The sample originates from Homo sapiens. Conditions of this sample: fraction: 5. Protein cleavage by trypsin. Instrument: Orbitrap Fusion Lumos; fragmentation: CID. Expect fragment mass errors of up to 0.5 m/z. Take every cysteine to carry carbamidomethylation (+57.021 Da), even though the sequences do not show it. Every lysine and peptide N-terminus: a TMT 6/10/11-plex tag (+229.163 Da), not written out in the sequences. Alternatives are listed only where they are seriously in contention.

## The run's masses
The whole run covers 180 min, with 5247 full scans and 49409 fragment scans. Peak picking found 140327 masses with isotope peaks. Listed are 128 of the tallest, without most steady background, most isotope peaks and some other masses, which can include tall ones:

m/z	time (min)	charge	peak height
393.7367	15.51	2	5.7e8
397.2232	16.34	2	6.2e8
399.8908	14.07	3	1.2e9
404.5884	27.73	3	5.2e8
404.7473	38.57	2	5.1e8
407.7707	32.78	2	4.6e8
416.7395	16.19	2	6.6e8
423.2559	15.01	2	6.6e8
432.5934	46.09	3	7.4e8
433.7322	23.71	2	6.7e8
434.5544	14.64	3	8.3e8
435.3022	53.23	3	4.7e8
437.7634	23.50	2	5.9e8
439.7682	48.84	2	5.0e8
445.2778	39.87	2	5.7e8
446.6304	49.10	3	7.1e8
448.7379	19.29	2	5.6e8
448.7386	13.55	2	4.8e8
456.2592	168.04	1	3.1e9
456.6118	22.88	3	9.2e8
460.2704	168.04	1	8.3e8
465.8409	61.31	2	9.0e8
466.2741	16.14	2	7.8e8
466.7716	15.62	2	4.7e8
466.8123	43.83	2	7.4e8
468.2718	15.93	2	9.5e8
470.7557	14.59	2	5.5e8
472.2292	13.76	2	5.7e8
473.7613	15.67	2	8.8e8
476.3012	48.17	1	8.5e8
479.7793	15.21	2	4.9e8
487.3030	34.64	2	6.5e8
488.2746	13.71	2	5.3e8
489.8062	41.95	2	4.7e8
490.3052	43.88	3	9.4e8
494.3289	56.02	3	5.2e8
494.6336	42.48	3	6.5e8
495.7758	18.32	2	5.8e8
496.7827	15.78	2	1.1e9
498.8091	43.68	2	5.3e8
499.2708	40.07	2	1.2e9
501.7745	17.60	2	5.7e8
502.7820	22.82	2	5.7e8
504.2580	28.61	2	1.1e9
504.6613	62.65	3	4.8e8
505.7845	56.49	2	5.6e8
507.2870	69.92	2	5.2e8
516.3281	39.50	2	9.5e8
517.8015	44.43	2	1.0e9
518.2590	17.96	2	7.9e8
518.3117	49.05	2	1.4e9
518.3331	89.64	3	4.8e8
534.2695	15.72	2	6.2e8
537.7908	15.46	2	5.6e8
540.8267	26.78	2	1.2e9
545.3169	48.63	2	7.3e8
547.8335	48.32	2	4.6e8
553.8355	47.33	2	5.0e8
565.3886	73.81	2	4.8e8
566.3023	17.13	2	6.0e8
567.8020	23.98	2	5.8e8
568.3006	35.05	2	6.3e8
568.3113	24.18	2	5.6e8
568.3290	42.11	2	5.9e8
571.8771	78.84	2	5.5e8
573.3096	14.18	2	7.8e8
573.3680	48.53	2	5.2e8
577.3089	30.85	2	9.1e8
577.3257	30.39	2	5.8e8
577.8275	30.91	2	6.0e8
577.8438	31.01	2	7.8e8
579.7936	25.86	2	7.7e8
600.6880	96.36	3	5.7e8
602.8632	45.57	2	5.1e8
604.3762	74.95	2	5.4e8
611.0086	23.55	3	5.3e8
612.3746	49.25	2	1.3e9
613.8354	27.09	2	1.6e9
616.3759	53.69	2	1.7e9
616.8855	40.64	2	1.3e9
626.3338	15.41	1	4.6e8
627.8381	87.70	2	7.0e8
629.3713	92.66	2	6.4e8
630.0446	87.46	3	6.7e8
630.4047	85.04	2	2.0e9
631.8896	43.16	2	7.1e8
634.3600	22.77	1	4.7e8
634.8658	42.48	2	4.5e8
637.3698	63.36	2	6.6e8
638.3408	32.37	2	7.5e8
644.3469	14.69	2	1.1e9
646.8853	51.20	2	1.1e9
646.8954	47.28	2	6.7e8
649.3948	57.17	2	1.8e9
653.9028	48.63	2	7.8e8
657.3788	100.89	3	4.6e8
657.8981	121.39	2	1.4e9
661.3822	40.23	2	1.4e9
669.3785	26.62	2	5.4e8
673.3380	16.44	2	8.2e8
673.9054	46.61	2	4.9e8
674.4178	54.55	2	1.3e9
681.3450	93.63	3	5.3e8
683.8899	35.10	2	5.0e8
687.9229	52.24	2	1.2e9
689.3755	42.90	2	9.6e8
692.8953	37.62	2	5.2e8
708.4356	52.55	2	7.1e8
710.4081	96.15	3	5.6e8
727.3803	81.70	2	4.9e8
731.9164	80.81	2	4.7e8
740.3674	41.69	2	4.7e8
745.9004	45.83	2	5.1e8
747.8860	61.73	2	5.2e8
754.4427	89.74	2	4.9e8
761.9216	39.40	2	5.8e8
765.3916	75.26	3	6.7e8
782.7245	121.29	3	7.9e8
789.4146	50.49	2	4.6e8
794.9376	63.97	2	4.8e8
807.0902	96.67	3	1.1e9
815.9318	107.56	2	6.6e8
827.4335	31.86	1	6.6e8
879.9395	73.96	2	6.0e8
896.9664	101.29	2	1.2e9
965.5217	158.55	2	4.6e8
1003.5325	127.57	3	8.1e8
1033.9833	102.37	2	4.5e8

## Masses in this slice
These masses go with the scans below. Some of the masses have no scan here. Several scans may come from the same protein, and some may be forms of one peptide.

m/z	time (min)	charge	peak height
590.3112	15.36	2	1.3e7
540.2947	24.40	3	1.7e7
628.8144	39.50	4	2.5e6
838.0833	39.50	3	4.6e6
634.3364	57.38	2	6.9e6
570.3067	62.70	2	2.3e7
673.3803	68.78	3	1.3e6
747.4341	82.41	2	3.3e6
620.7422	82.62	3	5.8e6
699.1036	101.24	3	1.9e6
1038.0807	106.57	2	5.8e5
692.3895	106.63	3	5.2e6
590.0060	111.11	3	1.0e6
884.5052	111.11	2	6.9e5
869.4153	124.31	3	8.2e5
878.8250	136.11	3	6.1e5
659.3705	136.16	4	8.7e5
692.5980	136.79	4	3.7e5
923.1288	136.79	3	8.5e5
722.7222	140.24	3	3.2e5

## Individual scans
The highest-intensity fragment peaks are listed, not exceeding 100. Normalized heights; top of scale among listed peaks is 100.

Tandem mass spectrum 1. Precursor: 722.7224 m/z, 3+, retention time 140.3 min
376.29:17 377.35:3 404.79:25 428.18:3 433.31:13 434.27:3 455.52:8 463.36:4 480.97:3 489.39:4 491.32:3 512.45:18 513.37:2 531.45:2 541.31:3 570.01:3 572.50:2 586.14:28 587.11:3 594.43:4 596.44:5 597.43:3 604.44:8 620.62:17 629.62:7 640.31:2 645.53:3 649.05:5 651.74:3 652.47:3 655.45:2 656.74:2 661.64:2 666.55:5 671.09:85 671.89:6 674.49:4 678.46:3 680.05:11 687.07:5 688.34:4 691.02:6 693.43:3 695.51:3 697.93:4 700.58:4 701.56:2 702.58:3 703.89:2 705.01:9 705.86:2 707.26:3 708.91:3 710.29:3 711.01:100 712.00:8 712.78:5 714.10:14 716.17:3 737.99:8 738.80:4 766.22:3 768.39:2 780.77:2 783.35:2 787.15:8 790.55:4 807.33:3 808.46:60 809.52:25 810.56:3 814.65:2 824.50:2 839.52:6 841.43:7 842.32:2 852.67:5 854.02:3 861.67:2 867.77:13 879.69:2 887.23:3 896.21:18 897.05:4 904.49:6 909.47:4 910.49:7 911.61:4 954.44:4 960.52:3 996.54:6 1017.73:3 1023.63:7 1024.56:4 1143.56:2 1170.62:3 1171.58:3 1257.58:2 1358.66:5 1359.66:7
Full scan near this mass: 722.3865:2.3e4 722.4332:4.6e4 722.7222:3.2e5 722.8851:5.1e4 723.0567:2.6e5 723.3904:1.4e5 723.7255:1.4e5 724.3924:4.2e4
Fragment matches:
376.29 → y1
404.79 → y5^2
433.31 → y2
434.27 → y2 isotope
512.45 → b6^2
586.14 → b7^2
596.44 → y3
620.62 → b8-H2O^2 or y9-NH3^2
671.09 → b9-H2O^2
680.05 → b9^2
808.46 → y5
809.52 → y5 isotope
867.77 → b12^2
896.21 → b13^2
909.47 → y6
910.49 → b5
911.61 → b5 isotope
996.54 → y7
1023.63 → b6
1024.56 → b6 isotope
1143.56 → y8
1170.62 → b7
1171.58 → b7 isotope
1358.66 → b9
Best match: FELYQIFSTPDYGK
Confidence in the match: near certain

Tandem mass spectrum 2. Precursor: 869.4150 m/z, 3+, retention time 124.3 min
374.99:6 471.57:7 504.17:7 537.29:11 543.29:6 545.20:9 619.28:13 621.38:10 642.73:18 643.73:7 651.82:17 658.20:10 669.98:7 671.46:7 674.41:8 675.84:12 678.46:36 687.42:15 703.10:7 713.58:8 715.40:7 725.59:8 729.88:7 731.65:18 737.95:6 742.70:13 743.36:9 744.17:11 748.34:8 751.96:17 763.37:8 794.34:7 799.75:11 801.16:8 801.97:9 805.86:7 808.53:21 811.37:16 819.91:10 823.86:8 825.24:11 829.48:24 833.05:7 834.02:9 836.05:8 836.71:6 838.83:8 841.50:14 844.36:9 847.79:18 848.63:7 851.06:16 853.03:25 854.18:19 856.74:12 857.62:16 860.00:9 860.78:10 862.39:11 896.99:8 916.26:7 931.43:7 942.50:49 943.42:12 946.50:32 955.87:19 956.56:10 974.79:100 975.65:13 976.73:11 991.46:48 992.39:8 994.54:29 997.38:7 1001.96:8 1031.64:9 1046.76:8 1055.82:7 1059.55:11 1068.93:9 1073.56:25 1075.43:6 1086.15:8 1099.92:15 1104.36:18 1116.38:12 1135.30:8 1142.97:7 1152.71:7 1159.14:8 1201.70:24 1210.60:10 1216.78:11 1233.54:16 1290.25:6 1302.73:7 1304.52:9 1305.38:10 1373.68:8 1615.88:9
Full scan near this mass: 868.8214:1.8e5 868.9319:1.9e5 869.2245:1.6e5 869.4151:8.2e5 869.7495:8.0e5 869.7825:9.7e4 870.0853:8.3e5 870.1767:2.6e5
Fragment matches:
504.17 → y4
619.28 → y5
678.46 → b10-H2O^2
687.42 → b10^2
748.34 → y6
751.96 → b11^2
808.53 → b12^2
829.48 → b5
833.05 → y14^2
844.36 → y7-H2O
862.39 → y7
942.50 → b6
943.42 → b6 isotope
991.46 → y8
992.39 → y8 isotope
994.54 → b15^2
1073.56 → b7
1104.36 → y9
1201.70 → b8
1216.78 → b19^2
1233.54 → y10
1302.73 → b9
1304.52 → y11
1373.68 → b10
1615.88 → b12
Best match: ELDEIIMQTAEIENEDEAER
Confidence in the match: near certain

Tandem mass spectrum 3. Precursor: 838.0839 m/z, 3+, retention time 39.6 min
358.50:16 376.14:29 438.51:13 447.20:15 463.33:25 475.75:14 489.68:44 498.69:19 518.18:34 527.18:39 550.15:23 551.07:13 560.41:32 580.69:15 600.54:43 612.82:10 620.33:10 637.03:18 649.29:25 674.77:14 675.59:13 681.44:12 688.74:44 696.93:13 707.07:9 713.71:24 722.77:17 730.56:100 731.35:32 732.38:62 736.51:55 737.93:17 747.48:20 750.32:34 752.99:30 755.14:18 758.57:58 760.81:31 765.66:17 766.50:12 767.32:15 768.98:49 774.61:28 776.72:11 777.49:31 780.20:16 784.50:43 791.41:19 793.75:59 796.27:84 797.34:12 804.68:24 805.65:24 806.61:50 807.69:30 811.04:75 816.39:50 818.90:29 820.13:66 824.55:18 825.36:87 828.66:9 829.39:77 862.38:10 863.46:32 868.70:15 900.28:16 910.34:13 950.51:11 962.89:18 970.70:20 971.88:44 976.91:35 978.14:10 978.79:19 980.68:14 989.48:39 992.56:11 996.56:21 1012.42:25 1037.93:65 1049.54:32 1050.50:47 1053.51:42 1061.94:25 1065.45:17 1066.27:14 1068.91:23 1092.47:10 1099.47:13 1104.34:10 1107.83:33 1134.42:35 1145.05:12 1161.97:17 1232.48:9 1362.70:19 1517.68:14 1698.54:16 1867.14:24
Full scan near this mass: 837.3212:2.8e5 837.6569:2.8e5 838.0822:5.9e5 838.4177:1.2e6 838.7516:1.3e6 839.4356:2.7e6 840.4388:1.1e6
Fragment matches:
376.14 → y1
463.33 → b6^2
498.69 → b7^2
527.18 → b8^2
560.41 → y3
649.29 → b4
688.74 → b11^2
730.56 → y12^2
732.38 → b12^2
760.81 → b13^2
776.72 → y5
796.27 → b5
797.34 → b5 isotope
825.36 → b14^2
863.46 → y6
976.91 → b17^2
989.48 → y17^2
992.56 → y7
996.56 → b7
1012.42 → b18^2
1037.93 → y18^2
1049.54 → y8
1053.51 → b8
1068.91 → b19^2
1362.70 → y11
Best match: AHPNM(+15.99)EAGPPESGESTDALK
Confidence in the match: near certain

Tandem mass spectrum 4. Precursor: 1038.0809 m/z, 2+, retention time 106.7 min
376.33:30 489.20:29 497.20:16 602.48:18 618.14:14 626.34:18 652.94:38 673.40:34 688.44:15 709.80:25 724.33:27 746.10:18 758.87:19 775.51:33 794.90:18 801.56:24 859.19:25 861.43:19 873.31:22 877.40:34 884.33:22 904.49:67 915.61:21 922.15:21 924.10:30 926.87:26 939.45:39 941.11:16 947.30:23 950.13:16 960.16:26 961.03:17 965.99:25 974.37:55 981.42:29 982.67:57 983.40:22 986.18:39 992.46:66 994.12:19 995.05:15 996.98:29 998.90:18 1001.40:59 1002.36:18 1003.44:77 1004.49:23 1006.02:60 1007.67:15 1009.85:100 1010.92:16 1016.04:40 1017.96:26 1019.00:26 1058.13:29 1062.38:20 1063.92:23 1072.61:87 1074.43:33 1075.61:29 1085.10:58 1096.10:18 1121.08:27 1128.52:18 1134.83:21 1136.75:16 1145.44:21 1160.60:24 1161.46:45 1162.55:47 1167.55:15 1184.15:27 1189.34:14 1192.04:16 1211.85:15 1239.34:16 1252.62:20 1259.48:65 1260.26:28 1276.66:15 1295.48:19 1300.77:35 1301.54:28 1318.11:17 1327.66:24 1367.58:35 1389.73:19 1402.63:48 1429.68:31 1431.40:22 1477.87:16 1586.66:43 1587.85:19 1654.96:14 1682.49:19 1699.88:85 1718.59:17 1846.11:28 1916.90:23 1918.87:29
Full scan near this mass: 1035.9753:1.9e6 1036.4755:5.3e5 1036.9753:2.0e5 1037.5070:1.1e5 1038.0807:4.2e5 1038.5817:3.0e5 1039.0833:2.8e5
Fragment matches:
376.33 → y1
489.20 → y2
602.48 → y3
673.40 → y4
775.51 → b4
801.56 → y5
904.49 → b5
1003.44 → b6
1004.49 → b6 isotope
1072.61 → y8
1074.43 → b7
1161.46 → b8
1300.77 → y10
1402.63 → b10
1429.68 → y11
1586.66 → b12
1587.85 → b12 isotope
1699.88 → b13
Best match: QCQEEVASLQAILK
Confidence in the match: near certain

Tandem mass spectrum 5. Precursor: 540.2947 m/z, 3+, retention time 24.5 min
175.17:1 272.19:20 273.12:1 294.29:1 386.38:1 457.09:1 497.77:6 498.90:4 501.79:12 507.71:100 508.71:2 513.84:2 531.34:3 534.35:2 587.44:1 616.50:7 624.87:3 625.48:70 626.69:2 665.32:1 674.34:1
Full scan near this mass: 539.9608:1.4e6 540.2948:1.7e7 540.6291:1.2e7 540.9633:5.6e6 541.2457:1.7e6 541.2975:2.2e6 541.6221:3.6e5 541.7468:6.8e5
Fragment matches:
272.19 → y2
507.71 → precursor-H3PO4^3
534.35 → precursor-H2O^3
625.48 → b8-H3PO4^2
Best match: KPSPQPSS(+79.97)PR
Confidence in the match: toss-up

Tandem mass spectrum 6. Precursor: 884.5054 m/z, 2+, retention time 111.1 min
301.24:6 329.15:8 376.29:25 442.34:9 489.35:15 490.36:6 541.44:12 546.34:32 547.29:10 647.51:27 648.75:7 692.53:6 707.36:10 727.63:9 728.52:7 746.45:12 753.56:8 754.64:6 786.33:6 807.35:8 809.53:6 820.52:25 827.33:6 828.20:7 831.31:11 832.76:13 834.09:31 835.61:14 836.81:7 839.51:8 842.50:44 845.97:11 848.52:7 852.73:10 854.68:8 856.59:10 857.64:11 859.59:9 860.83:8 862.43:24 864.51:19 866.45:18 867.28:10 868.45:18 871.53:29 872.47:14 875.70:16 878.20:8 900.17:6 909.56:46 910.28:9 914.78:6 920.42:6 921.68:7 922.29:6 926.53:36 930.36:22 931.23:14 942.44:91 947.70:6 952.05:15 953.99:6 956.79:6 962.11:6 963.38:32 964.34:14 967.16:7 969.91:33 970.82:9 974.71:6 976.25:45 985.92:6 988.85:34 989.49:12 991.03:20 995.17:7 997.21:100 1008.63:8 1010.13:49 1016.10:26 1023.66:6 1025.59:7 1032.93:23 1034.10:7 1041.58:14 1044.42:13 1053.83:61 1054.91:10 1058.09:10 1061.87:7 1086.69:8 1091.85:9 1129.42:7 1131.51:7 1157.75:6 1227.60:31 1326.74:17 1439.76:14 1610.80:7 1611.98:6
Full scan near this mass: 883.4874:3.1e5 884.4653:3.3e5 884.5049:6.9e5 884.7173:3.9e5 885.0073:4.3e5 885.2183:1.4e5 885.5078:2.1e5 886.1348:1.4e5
Fragment matches:
301.24 → a1
329.15 → b1
376.29 → y1
442.34 → b2
541.44 → b3
692.53 → y4
727.63 → b4
839.51 → y5
842.50 → b5
875.70 → precursor-H2O^2
926.53 → y6
1023.66 → y7-H2O
1041.58 → y7
1227.60 → y8
1326.74 → y9
1439.76 → y10
Best match: VIVWDSFTTNK
Confidence in the match: near certain

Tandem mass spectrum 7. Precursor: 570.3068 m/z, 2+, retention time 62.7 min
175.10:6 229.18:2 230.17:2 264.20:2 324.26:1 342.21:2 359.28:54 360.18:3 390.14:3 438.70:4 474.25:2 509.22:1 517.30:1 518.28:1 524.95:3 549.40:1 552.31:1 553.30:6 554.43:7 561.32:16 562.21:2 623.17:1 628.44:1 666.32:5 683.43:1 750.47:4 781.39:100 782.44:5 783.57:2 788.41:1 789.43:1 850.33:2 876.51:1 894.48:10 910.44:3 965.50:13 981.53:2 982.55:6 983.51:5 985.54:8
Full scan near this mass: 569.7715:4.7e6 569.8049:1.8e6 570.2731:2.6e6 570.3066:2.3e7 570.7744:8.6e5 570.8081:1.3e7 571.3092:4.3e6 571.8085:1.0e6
Fragment matches:
175.10 → y1
229.18 → y2-NH3
342.21 → y3-NH3
359.28 → y3
360.18 → y3 isotope
390.14 → b1
553.30 → b2
561.32 → precursor-H2O^2
666.32 → b3
750.47 → y6
781.39 → b4
782.44 → b4 isotope
876.51 → b5-H2O
894.48 → b5
965.50 → b6
Best match: CYLDLAR
Confidence in the match: near certain

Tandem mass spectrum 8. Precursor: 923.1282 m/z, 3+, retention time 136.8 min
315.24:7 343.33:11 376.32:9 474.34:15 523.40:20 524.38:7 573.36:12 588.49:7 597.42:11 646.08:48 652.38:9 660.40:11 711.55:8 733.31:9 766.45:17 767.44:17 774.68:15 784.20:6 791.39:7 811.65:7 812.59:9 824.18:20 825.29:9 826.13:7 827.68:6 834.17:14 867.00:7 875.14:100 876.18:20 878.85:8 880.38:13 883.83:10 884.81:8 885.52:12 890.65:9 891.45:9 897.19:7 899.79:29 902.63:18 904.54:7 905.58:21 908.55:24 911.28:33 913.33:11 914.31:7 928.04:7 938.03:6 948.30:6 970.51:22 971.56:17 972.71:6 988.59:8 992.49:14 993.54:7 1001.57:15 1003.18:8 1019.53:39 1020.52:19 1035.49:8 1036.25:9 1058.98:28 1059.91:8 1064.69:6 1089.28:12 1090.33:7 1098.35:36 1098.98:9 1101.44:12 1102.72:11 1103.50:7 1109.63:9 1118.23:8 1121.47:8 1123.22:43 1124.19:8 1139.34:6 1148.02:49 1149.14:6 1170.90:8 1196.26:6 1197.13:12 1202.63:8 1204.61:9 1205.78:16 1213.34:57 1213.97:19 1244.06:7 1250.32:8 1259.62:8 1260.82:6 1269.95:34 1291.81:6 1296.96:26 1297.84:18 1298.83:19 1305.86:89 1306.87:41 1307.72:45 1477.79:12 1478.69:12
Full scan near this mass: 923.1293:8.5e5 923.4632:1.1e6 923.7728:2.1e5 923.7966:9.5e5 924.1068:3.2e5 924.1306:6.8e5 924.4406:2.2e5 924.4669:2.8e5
Fragment matches:
315.24 → a1
343.33 → b1
376.32 → y1
474.34 → b2
523.40 → y2
524.38 → y2 isotope
573.36 → b3
588.49 → b8^2
646.08 → b9^2
652.38 → y3
660.40 → b4
711.55 → b10^2
766.45 → y4
791.39 → b5
834.17 → b13^2
875.14 → y13^2
890.65 → b14-H2O^2
899.79 → b14^2
904.54 → b6
913.33 → y5
914.31 → y5 isotope
928.04 → b15^2
970.51 → y6
971.56 → y6 isotope
992.49 → b16-H2O^2
1001.57 → b16^2 or b7-H2O
1019.53 → b7
1020.52 → b7 isotope
1058.98 → b17^2
1098.35 → y17^2
1101.44 → y7
1123.22 → b18^2
1148.02 → y18^2
1202.63 → y8
1213.34 → y19^2
1259.62 → y9
1260.82 → y9 isotope
1477.79 → y11
1478.69 → y11 isotope
Best match: LMVSMLDRDMSGTMGFNEFK
Confidence in the match: near certain

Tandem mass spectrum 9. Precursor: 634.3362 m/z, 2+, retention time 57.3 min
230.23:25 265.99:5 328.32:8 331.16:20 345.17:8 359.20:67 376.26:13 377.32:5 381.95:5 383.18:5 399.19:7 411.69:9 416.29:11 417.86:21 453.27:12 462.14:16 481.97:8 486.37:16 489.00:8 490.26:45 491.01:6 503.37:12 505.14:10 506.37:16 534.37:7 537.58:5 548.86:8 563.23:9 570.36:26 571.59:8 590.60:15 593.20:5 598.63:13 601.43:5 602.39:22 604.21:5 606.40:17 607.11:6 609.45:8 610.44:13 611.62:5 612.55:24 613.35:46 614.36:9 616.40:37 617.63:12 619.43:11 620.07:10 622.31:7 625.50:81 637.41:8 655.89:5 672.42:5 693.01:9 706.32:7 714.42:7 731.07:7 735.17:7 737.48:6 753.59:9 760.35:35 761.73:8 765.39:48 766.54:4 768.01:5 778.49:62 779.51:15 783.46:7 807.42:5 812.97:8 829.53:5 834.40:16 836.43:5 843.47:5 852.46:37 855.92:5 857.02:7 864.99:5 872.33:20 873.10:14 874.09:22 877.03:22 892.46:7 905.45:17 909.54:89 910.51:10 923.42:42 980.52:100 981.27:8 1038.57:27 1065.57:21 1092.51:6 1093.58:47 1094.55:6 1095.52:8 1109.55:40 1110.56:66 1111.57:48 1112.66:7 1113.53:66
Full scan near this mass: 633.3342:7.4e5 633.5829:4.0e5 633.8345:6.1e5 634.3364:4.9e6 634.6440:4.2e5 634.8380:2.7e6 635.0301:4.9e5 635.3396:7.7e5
Fragment matches:
331.16 → a1
345.17 → y3
359.20 → b1
399.19 → y4-NH3
416.29 → y4
490.26 → b2
503.37 → y5
609.45 → a3
619.43 → b3-H2O
625.50 → precursor-H2O^2
637.41 → b3
765.39 → b4
766.54 → b4 isotope
778.49 → y7
779.51 → y7 isotope
834.40 → b5-H2O
852.46 → b5
892.46 → y8-NH3
905.45 → b6-H2O
909.54 → y8
910.51 → y8 isotope
923.42 → b6
980.52 → b7
1065.57 → a8
1093.58 → b8
1094.55 → b8 isotope
Best match: EMFQSAGIR
Confidence in the match: near certain

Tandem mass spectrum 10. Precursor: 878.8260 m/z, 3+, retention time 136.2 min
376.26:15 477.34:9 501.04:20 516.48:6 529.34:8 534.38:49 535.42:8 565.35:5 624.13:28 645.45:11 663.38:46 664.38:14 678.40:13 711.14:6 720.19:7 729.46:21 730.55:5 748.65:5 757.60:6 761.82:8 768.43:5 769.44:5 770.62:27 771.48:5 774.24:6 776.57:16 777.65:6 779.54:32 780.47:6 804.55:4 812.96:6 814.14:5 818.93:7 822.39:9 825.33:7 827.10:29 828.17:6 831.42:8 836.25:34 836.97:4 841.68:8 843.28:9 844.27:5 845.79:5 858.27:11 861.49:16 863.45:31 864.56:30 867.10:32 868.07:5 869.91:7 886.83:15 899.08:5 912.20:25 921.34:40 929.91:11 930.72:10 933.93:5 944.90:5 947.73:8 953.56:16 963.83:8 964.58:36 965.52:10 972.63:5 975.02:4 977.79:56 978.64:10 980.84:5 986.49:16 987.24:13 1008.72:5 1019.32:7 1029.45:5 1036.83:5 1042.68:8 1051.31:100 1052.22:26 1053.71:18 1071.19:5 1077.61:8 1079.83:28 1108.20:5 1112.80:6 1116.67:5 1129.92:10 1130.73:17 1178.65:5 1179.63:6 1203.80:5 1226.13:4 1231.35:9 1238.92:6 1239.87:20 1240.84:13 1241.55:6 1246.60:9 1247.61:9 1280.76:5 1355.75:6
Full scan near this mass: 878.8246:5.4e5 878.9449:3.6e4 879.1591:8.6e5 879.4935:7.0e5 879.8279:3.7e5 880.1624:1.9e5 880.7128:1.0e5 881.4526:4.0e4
Fragment matches:
376.26 → y1
477.34 → y2
501.04 → b7^2
529.34 → b3
534.38 → y3
535.42 → y3 isotope
565.35 → b8^2
645.45 → y4-H2O
663.38 → y4
664.38 → y4 isotope
678.40 → b10^2
729.46 → b5
730.55 → b5 isotope
770.62 → b12-H2O^2
776.57 → y5
777.65 → y5 isotope
779.54 → b12^2
827.10 → b13-H2O^2
836.25 → b13^2
863.45 → y6
886.83 → b14^2
929.91 → b15^2
953.56 → y15^2
964.58 → y7
965.52 → y7 isotope
977.79 → b16-H2O^2
986.49 → b16^2
1051.31 → b17^2
1053.71 → y17^2
1077.61 → y8
1079.83 → b18^2
1178.65 → y9
1355.75 → b10
Best match: GLEAERDELLTTLTSLEGTK
Confidence in the match: near certain

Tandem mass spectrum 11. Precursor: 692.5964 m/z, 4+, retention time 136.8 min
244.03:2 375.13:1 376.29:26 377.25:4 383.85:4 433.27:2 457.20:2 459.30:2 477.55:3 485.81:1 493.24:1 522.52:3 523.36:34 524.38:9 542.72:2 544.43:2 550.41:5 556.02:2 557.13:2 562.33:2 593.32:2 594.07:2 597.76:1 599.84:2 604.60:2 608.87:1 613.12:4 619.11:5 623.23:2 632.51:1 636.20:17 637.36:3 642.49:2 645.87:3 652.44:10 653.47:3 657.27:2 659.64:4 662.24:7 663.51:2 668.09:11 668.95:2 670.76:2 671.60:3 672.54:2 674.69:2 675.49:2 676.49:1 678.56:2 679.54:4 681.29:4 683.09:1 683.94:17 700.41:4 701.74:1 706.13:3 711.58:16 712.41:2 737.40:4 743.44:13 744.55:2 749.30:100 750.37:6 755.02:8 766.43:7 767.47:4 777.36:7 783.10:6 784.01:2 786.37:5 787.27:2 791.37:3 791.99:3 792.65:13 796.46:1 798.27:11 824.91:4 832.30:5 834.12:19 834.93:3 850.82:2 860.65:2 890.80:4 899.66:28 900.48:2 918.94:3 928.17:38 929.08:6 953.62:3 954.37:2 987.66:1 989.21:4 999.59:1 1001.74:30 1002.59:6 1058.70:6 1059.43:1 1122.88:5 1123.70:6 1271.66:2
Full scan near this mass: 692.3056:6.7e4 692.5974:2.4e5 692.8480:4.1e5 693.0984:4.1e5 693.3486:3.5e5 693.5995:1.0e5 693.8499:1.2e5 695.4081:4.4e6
The same neutral mass as scan 8, in a different charge state and at about the same time. Recurring here: scan 8's b13^2, b14^2, b15^2, b17^2, y1, y2, y3 and y4.
Fragment matches:
376.29 → y1
377.25 → y1 isotope
523.36 → y2
524.38 → y2 isotope
652.44 → y3
653.47 → y3 isotope
711.58 → b10^2
749.30 → y4-NH3 or b18^3
755.02 → b11^2
766.43 → y4
767.47 → y4 isotope
791.37 → b5
834.12 → b13^2
899.66 → b14^2
928.17 → b15^2
989.21 → y15^2
1001.74 → b16^2
1058.70 → b17^2
Best match: LMVSMLDRDMSGTMGFNEFK
Confidence in the match: near certain

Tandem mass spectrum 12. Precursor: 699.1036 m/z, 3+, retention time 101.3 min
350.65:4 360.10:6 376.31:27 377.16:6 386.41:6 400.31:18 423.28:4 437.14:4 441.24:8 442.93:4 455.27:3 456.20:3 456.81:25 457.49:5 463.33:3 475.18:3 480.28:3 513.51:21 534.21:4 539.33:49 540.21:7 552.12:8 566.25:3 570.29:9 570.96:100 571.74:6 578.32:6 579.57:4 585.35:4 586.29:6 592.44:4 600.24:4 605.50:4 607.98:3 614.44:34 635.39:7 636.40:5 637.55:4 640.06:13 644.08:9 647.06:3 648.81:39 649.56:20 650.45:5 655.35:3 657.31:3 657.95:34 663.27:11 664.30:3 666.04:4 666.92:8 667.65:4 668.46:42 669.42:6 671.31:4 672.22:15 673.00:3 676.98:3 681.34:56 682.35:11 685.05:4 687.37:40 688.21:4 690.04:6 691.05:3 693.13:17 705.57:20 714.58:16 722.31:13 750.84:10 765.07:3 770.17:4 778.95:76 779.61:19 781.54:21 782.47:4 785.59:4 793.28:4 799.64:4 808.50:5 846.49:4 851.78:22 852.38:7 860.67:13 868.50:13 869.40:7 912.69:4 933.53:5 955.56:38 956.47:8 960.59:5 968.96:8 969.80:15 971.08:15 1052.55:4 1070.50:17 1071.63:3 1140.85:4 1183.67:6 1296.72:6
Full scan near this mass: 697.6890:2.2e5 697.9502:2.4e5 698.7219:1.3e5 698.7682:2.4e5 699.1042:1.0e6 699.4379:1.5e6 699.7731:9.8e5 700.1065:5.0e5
Fragment matches:
376.31 → y1
377.16 → y1 isotope
400.31 → b3^2
456.81 → b4^2
513.51 → b5^2
592.44 → y8^2
640.06 → y9-H2O^2
648.81 → y9^2
668.46 → b2-H2O
693.13 → precursor-H2O^3
705.57 → y10^2
781.54 → b3-H2O
799.64 → b3
860.67 → b11^2
912.69 → b4
1070.50 → y7
1071.63 → y7 isotope
1183.67 → y8
1296.72 → y9
Best match: KVILIVGFMEMK
Confidence in the match: near certain

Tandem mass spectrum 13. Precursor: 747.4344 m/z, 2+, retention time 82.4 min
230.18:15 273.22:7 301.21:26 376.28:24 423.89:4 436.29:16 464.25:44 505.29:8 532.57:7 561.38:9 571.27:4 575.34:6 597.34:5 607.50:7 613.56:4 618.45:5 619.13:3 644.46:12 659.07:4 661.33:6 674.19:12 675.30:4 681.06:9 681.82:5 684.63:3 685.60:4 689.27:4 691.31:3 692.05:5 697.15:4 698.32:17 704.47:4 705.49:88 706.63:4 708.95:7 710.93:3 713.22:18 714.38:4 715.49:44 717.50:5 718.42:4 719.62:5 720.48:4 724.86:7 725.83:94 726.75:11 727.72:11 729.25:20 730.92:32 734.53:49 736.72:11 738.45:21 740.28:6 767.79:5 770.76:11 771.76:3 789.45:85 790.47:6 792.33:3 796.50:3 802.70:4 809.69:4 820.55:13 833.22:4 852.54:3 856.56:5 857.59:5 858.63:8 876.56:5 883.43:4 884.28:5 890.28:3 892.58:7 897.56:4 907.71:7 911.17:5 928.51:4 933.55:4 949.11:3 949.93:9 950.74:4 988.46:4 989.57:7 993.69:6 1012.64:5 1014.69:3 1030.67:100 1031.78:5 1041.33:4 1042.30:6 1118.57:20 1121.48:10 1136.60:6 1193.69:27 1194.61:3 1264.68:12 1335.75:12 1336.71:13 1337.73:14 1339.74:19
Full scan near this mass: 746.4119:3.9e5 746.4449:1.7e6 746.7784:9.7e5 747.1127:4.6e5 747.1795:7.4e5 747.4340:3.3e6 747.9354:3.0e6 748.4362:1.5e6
Fragment matches:
273.22 → a1
301.21 → b1
376.28 → y1
436.29 → a2
464.25 → b2
505.29 → y2
561.38 → b3
597.34 → y8^2
618.45 → y3
705.49 → y4
706.63 → y4 isotope
738.45 → precursor-H2O^2
789.45 → b5
790.47 → b5 isotope
820.55 → y5
876.56 → b6
933.55 → y6
989.57 → b7
1012.64 → y7-H2O
1030.67 → y7
1031.78 → y7 isotope
1118.57 → b8
1193.69 → y8
1194.61 → y8 isotope
Best match: AYPLDSLEK
Confidence in the match: near certain

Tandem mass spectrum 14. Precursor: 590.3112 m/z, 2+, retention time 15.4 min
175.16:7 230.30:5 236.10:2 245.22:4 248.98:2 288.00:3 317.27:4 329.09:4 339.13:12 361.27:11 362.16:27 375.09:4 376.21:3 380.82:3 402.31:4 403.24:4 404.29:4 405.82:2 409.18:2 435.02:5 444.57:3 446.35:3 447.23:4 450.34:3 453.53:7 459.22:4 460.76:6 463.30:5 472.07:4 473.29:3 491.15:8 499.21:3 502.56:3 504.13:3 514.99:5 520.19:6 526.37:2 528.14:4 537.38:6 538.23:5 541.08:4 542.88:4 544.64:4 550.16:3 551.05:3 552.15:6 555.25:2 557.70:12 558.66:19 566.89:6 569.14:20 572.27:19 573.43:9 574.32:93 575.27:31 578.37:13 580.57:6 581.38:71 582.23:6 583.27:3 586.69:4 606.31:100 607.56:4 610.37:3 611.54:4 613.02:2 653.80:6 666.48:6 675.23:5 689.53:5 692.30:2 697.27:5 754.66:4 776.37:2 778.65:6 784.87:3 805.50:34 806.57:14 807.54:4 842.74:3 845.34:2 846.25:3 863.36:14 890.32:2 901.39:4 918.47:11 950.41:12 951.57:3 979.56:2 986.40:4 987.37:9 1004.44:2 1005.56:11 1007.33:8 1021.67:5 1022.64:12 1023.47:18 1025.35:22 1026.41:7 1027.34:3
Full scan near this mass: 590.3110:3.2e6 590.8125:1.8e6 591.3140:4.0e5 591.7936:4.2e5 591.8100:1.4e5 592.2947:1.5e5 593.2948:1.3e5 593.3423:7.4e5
Fragment matches:
175.16 → y1
317.27 → b1
375.09 → y3
404.29 → b2
463.30 → a3
491.15 → b3
574.32 → y5
575.27 → y5 isotope
578.37 → a4
581.38 → precursor-H2O^2
606.31 → b4
776.37 → y7
805.50 → b6
806.57 → b6 isotope
863.36 → y8
918.47 → b7
987.37 → b8-H2O
1005.56 → b8
Best match: SSSDAQLSR
Confidence in the match: near certain

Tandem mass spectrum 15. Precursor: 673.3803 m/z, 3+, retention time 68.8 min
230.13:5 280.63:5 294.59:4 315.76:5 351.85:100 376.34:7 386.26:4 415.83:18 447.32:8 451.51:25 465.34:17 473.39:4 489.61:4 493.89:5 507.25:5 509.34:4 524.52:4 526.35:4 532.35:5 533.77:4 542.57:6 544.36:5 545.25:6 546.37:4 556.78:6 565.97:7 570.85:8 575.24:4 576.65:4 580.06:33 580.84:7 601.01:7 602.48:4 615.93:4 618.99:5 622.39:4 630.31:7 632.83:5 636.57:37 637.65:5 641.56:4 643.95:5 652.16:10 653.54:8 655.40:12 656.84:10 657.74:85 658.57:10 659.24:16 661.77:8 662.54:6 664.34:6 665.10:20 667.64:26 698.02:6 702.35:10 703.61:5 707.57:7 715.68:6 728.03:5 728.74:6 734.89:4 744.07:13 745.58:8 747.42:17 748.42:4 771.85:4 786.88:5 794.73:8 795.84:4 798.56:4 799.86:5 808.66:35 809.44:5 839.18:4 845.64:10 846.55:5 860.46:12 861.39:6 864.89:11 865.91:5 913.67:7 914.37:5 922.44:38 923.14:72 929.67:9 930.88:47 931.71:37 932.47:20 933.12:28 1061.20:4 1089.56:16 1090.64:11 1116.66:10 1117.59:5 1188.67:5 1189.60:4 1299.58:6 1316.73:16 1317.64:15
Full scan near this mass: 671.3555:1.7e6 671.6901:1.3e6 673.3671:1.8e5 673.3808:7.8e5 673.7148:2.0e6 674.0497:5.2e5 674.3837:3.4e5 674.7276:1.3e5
Fragment matches:
351.85 → b2^2
415.83 → b3^2
465.34 → b4^2
532.35 → y4
570.85 → b6-H2O^2
580.06 → b6^2
636.57 → b7^2
659.24 → y11^2
667.64 → precursor-H2O^3
702.35 → b2
744.07 → b9^2
747.42 → y6
748.42 → y6 isotope
808.66 → b10^2
860.46 → y7
861.39 → y7 isotope
864.89 → b11^2
922.44 → b12^2
929.67 → b4
1089.56 → y9
1090.64 → y9 isotope
1188.67 → y10
1189.60 → y10 isotope
1316.73 → y11
1317.64 → y11 isotope
Best match: KDQVTQLSQELDR
Confidence in the match: near certain

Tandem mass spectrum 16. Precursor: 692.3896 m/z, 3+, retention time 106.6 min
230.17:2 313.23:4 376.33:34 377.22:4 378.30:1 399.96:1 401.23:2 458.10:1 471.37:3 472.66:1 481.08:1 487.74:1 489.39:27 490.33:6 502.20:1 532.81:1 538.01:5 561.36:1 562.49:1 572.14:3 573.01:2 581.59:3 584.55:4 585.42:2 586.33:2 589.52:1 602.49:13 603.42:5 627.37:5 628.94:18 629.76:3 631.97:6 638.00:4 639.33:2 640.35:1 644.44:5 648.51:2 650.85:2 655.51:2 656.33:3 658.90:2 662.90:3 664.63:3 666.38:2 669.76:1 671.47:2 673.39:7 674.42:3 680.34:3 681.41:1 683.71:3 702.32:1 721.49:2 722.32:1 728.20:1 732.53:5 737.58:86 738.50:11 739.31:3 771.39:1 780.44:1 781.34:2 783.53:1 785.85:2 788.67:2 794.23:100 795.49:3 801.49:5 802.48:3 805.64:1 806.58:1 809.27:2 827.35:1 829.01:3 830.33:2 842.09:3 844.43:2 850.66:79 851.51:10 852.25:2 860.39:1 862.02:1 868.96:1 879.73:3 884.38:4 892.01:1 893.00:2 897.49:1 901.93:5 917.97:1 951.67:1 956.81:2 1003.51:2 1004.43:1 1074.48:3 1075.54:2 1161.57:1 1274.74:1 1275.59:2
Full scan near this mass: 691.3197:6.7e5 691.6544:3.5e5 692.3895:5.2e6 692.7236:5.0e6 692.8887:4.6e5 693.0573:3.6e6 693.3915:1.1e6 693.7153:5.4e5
The same neutral mass as scan 4, in a different charge state and at about the same time. Shared peaks include that scan's b7, y1, y2, y3, y4 and y5.
Fragment matches:
376.33 → y1
377.22 → y1 isotope
471.37 → y2-H2O
489.39 → y2
538.01 → b7^2
584.55 → y3-H2O
585.42 → y3-H2O isotope
602.49 → y3
603.42 → y3 isotope
628.94 → b9-H2O^2
638.00 → b9^2
673.39 → y4
674.42 → y4 isotope
737.58 → b11^2
794.23 → b12^2
801.49 → y5
802.48 → y5 isotope
850.66 → b13^2
1074.48 → b7
1075.54 → b7 isotope
Best match: QCQEEVASLQAILK
Confidence in the match: near certain

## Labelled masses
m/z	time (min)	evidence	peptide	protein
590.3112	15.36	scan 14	SSSDAQLSR	TBC1D22B
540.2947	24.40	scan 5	KPSPQPSS(+79.97)PR (uncertain)	CCNK, if the peptide is right
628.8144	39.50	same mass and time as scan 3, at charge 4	AHPNM(+15.99)EAGPPESGESTDALK	CASP4
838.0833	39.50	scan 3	AHPNM(+15.99)EAGPPESGESTDALK	CASP4
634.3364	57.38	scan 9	EMFQSAGIR	TRNT1
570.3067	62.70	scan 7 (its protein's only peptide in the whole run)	CYLDLAR	EOGT (rests on one peptide)
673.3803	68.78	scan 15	KDQVTQLSQELDR	PIBF1
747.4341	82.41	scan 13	AYPLDSLEK	RABEP2
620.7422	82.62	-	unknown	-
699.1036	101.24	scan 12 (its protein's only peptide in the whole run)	KVILIVGFMEMK	ARHGEF26 (rests on one peptide)
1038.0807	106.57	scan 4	QCQEEVASLQAILK	RABEP2
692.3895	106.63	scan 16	QCQEEVASLQAILK	RABEP2
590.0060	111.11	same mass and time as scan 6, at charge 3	VIVWDSFTTNK	GNB5
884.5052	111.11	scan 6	VIVWDSFTTNK	GNB5
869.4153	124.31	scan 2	ELDEIIMQTAEIENEDEAER	PIBF1
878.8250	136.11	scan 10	GLEAERDELLTTLTSLEGTK	CARD10
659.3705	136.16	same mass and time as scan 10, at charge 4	GLEAERDELLTTLTSLEGTK	CARD10
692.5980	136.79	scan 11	LMVSMLDRDMSGTMGFNEFK	SRI
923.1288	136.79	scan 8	LMVSMLDRDMSGTMGFNEFK	SRI
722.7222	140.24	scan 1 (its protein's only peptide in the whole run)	FELYQIFSTPDYGK	UBR2 (rests on one peptide)

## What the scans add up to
- Scans 2 and 15: 2 peptides of Progesterone-induced-blocking factor 1 (PIBF1, Q8WXW3). These scans cover residues 536-555 and 602-614 of its 757 residues.
- Scans 4, 13 and 16: 2 peptides of Rab GTPase-binding effector protein 2 (RABEP2, Q9H5N1). These scans cover residues 78-91 and 132-140 of its 569 residues.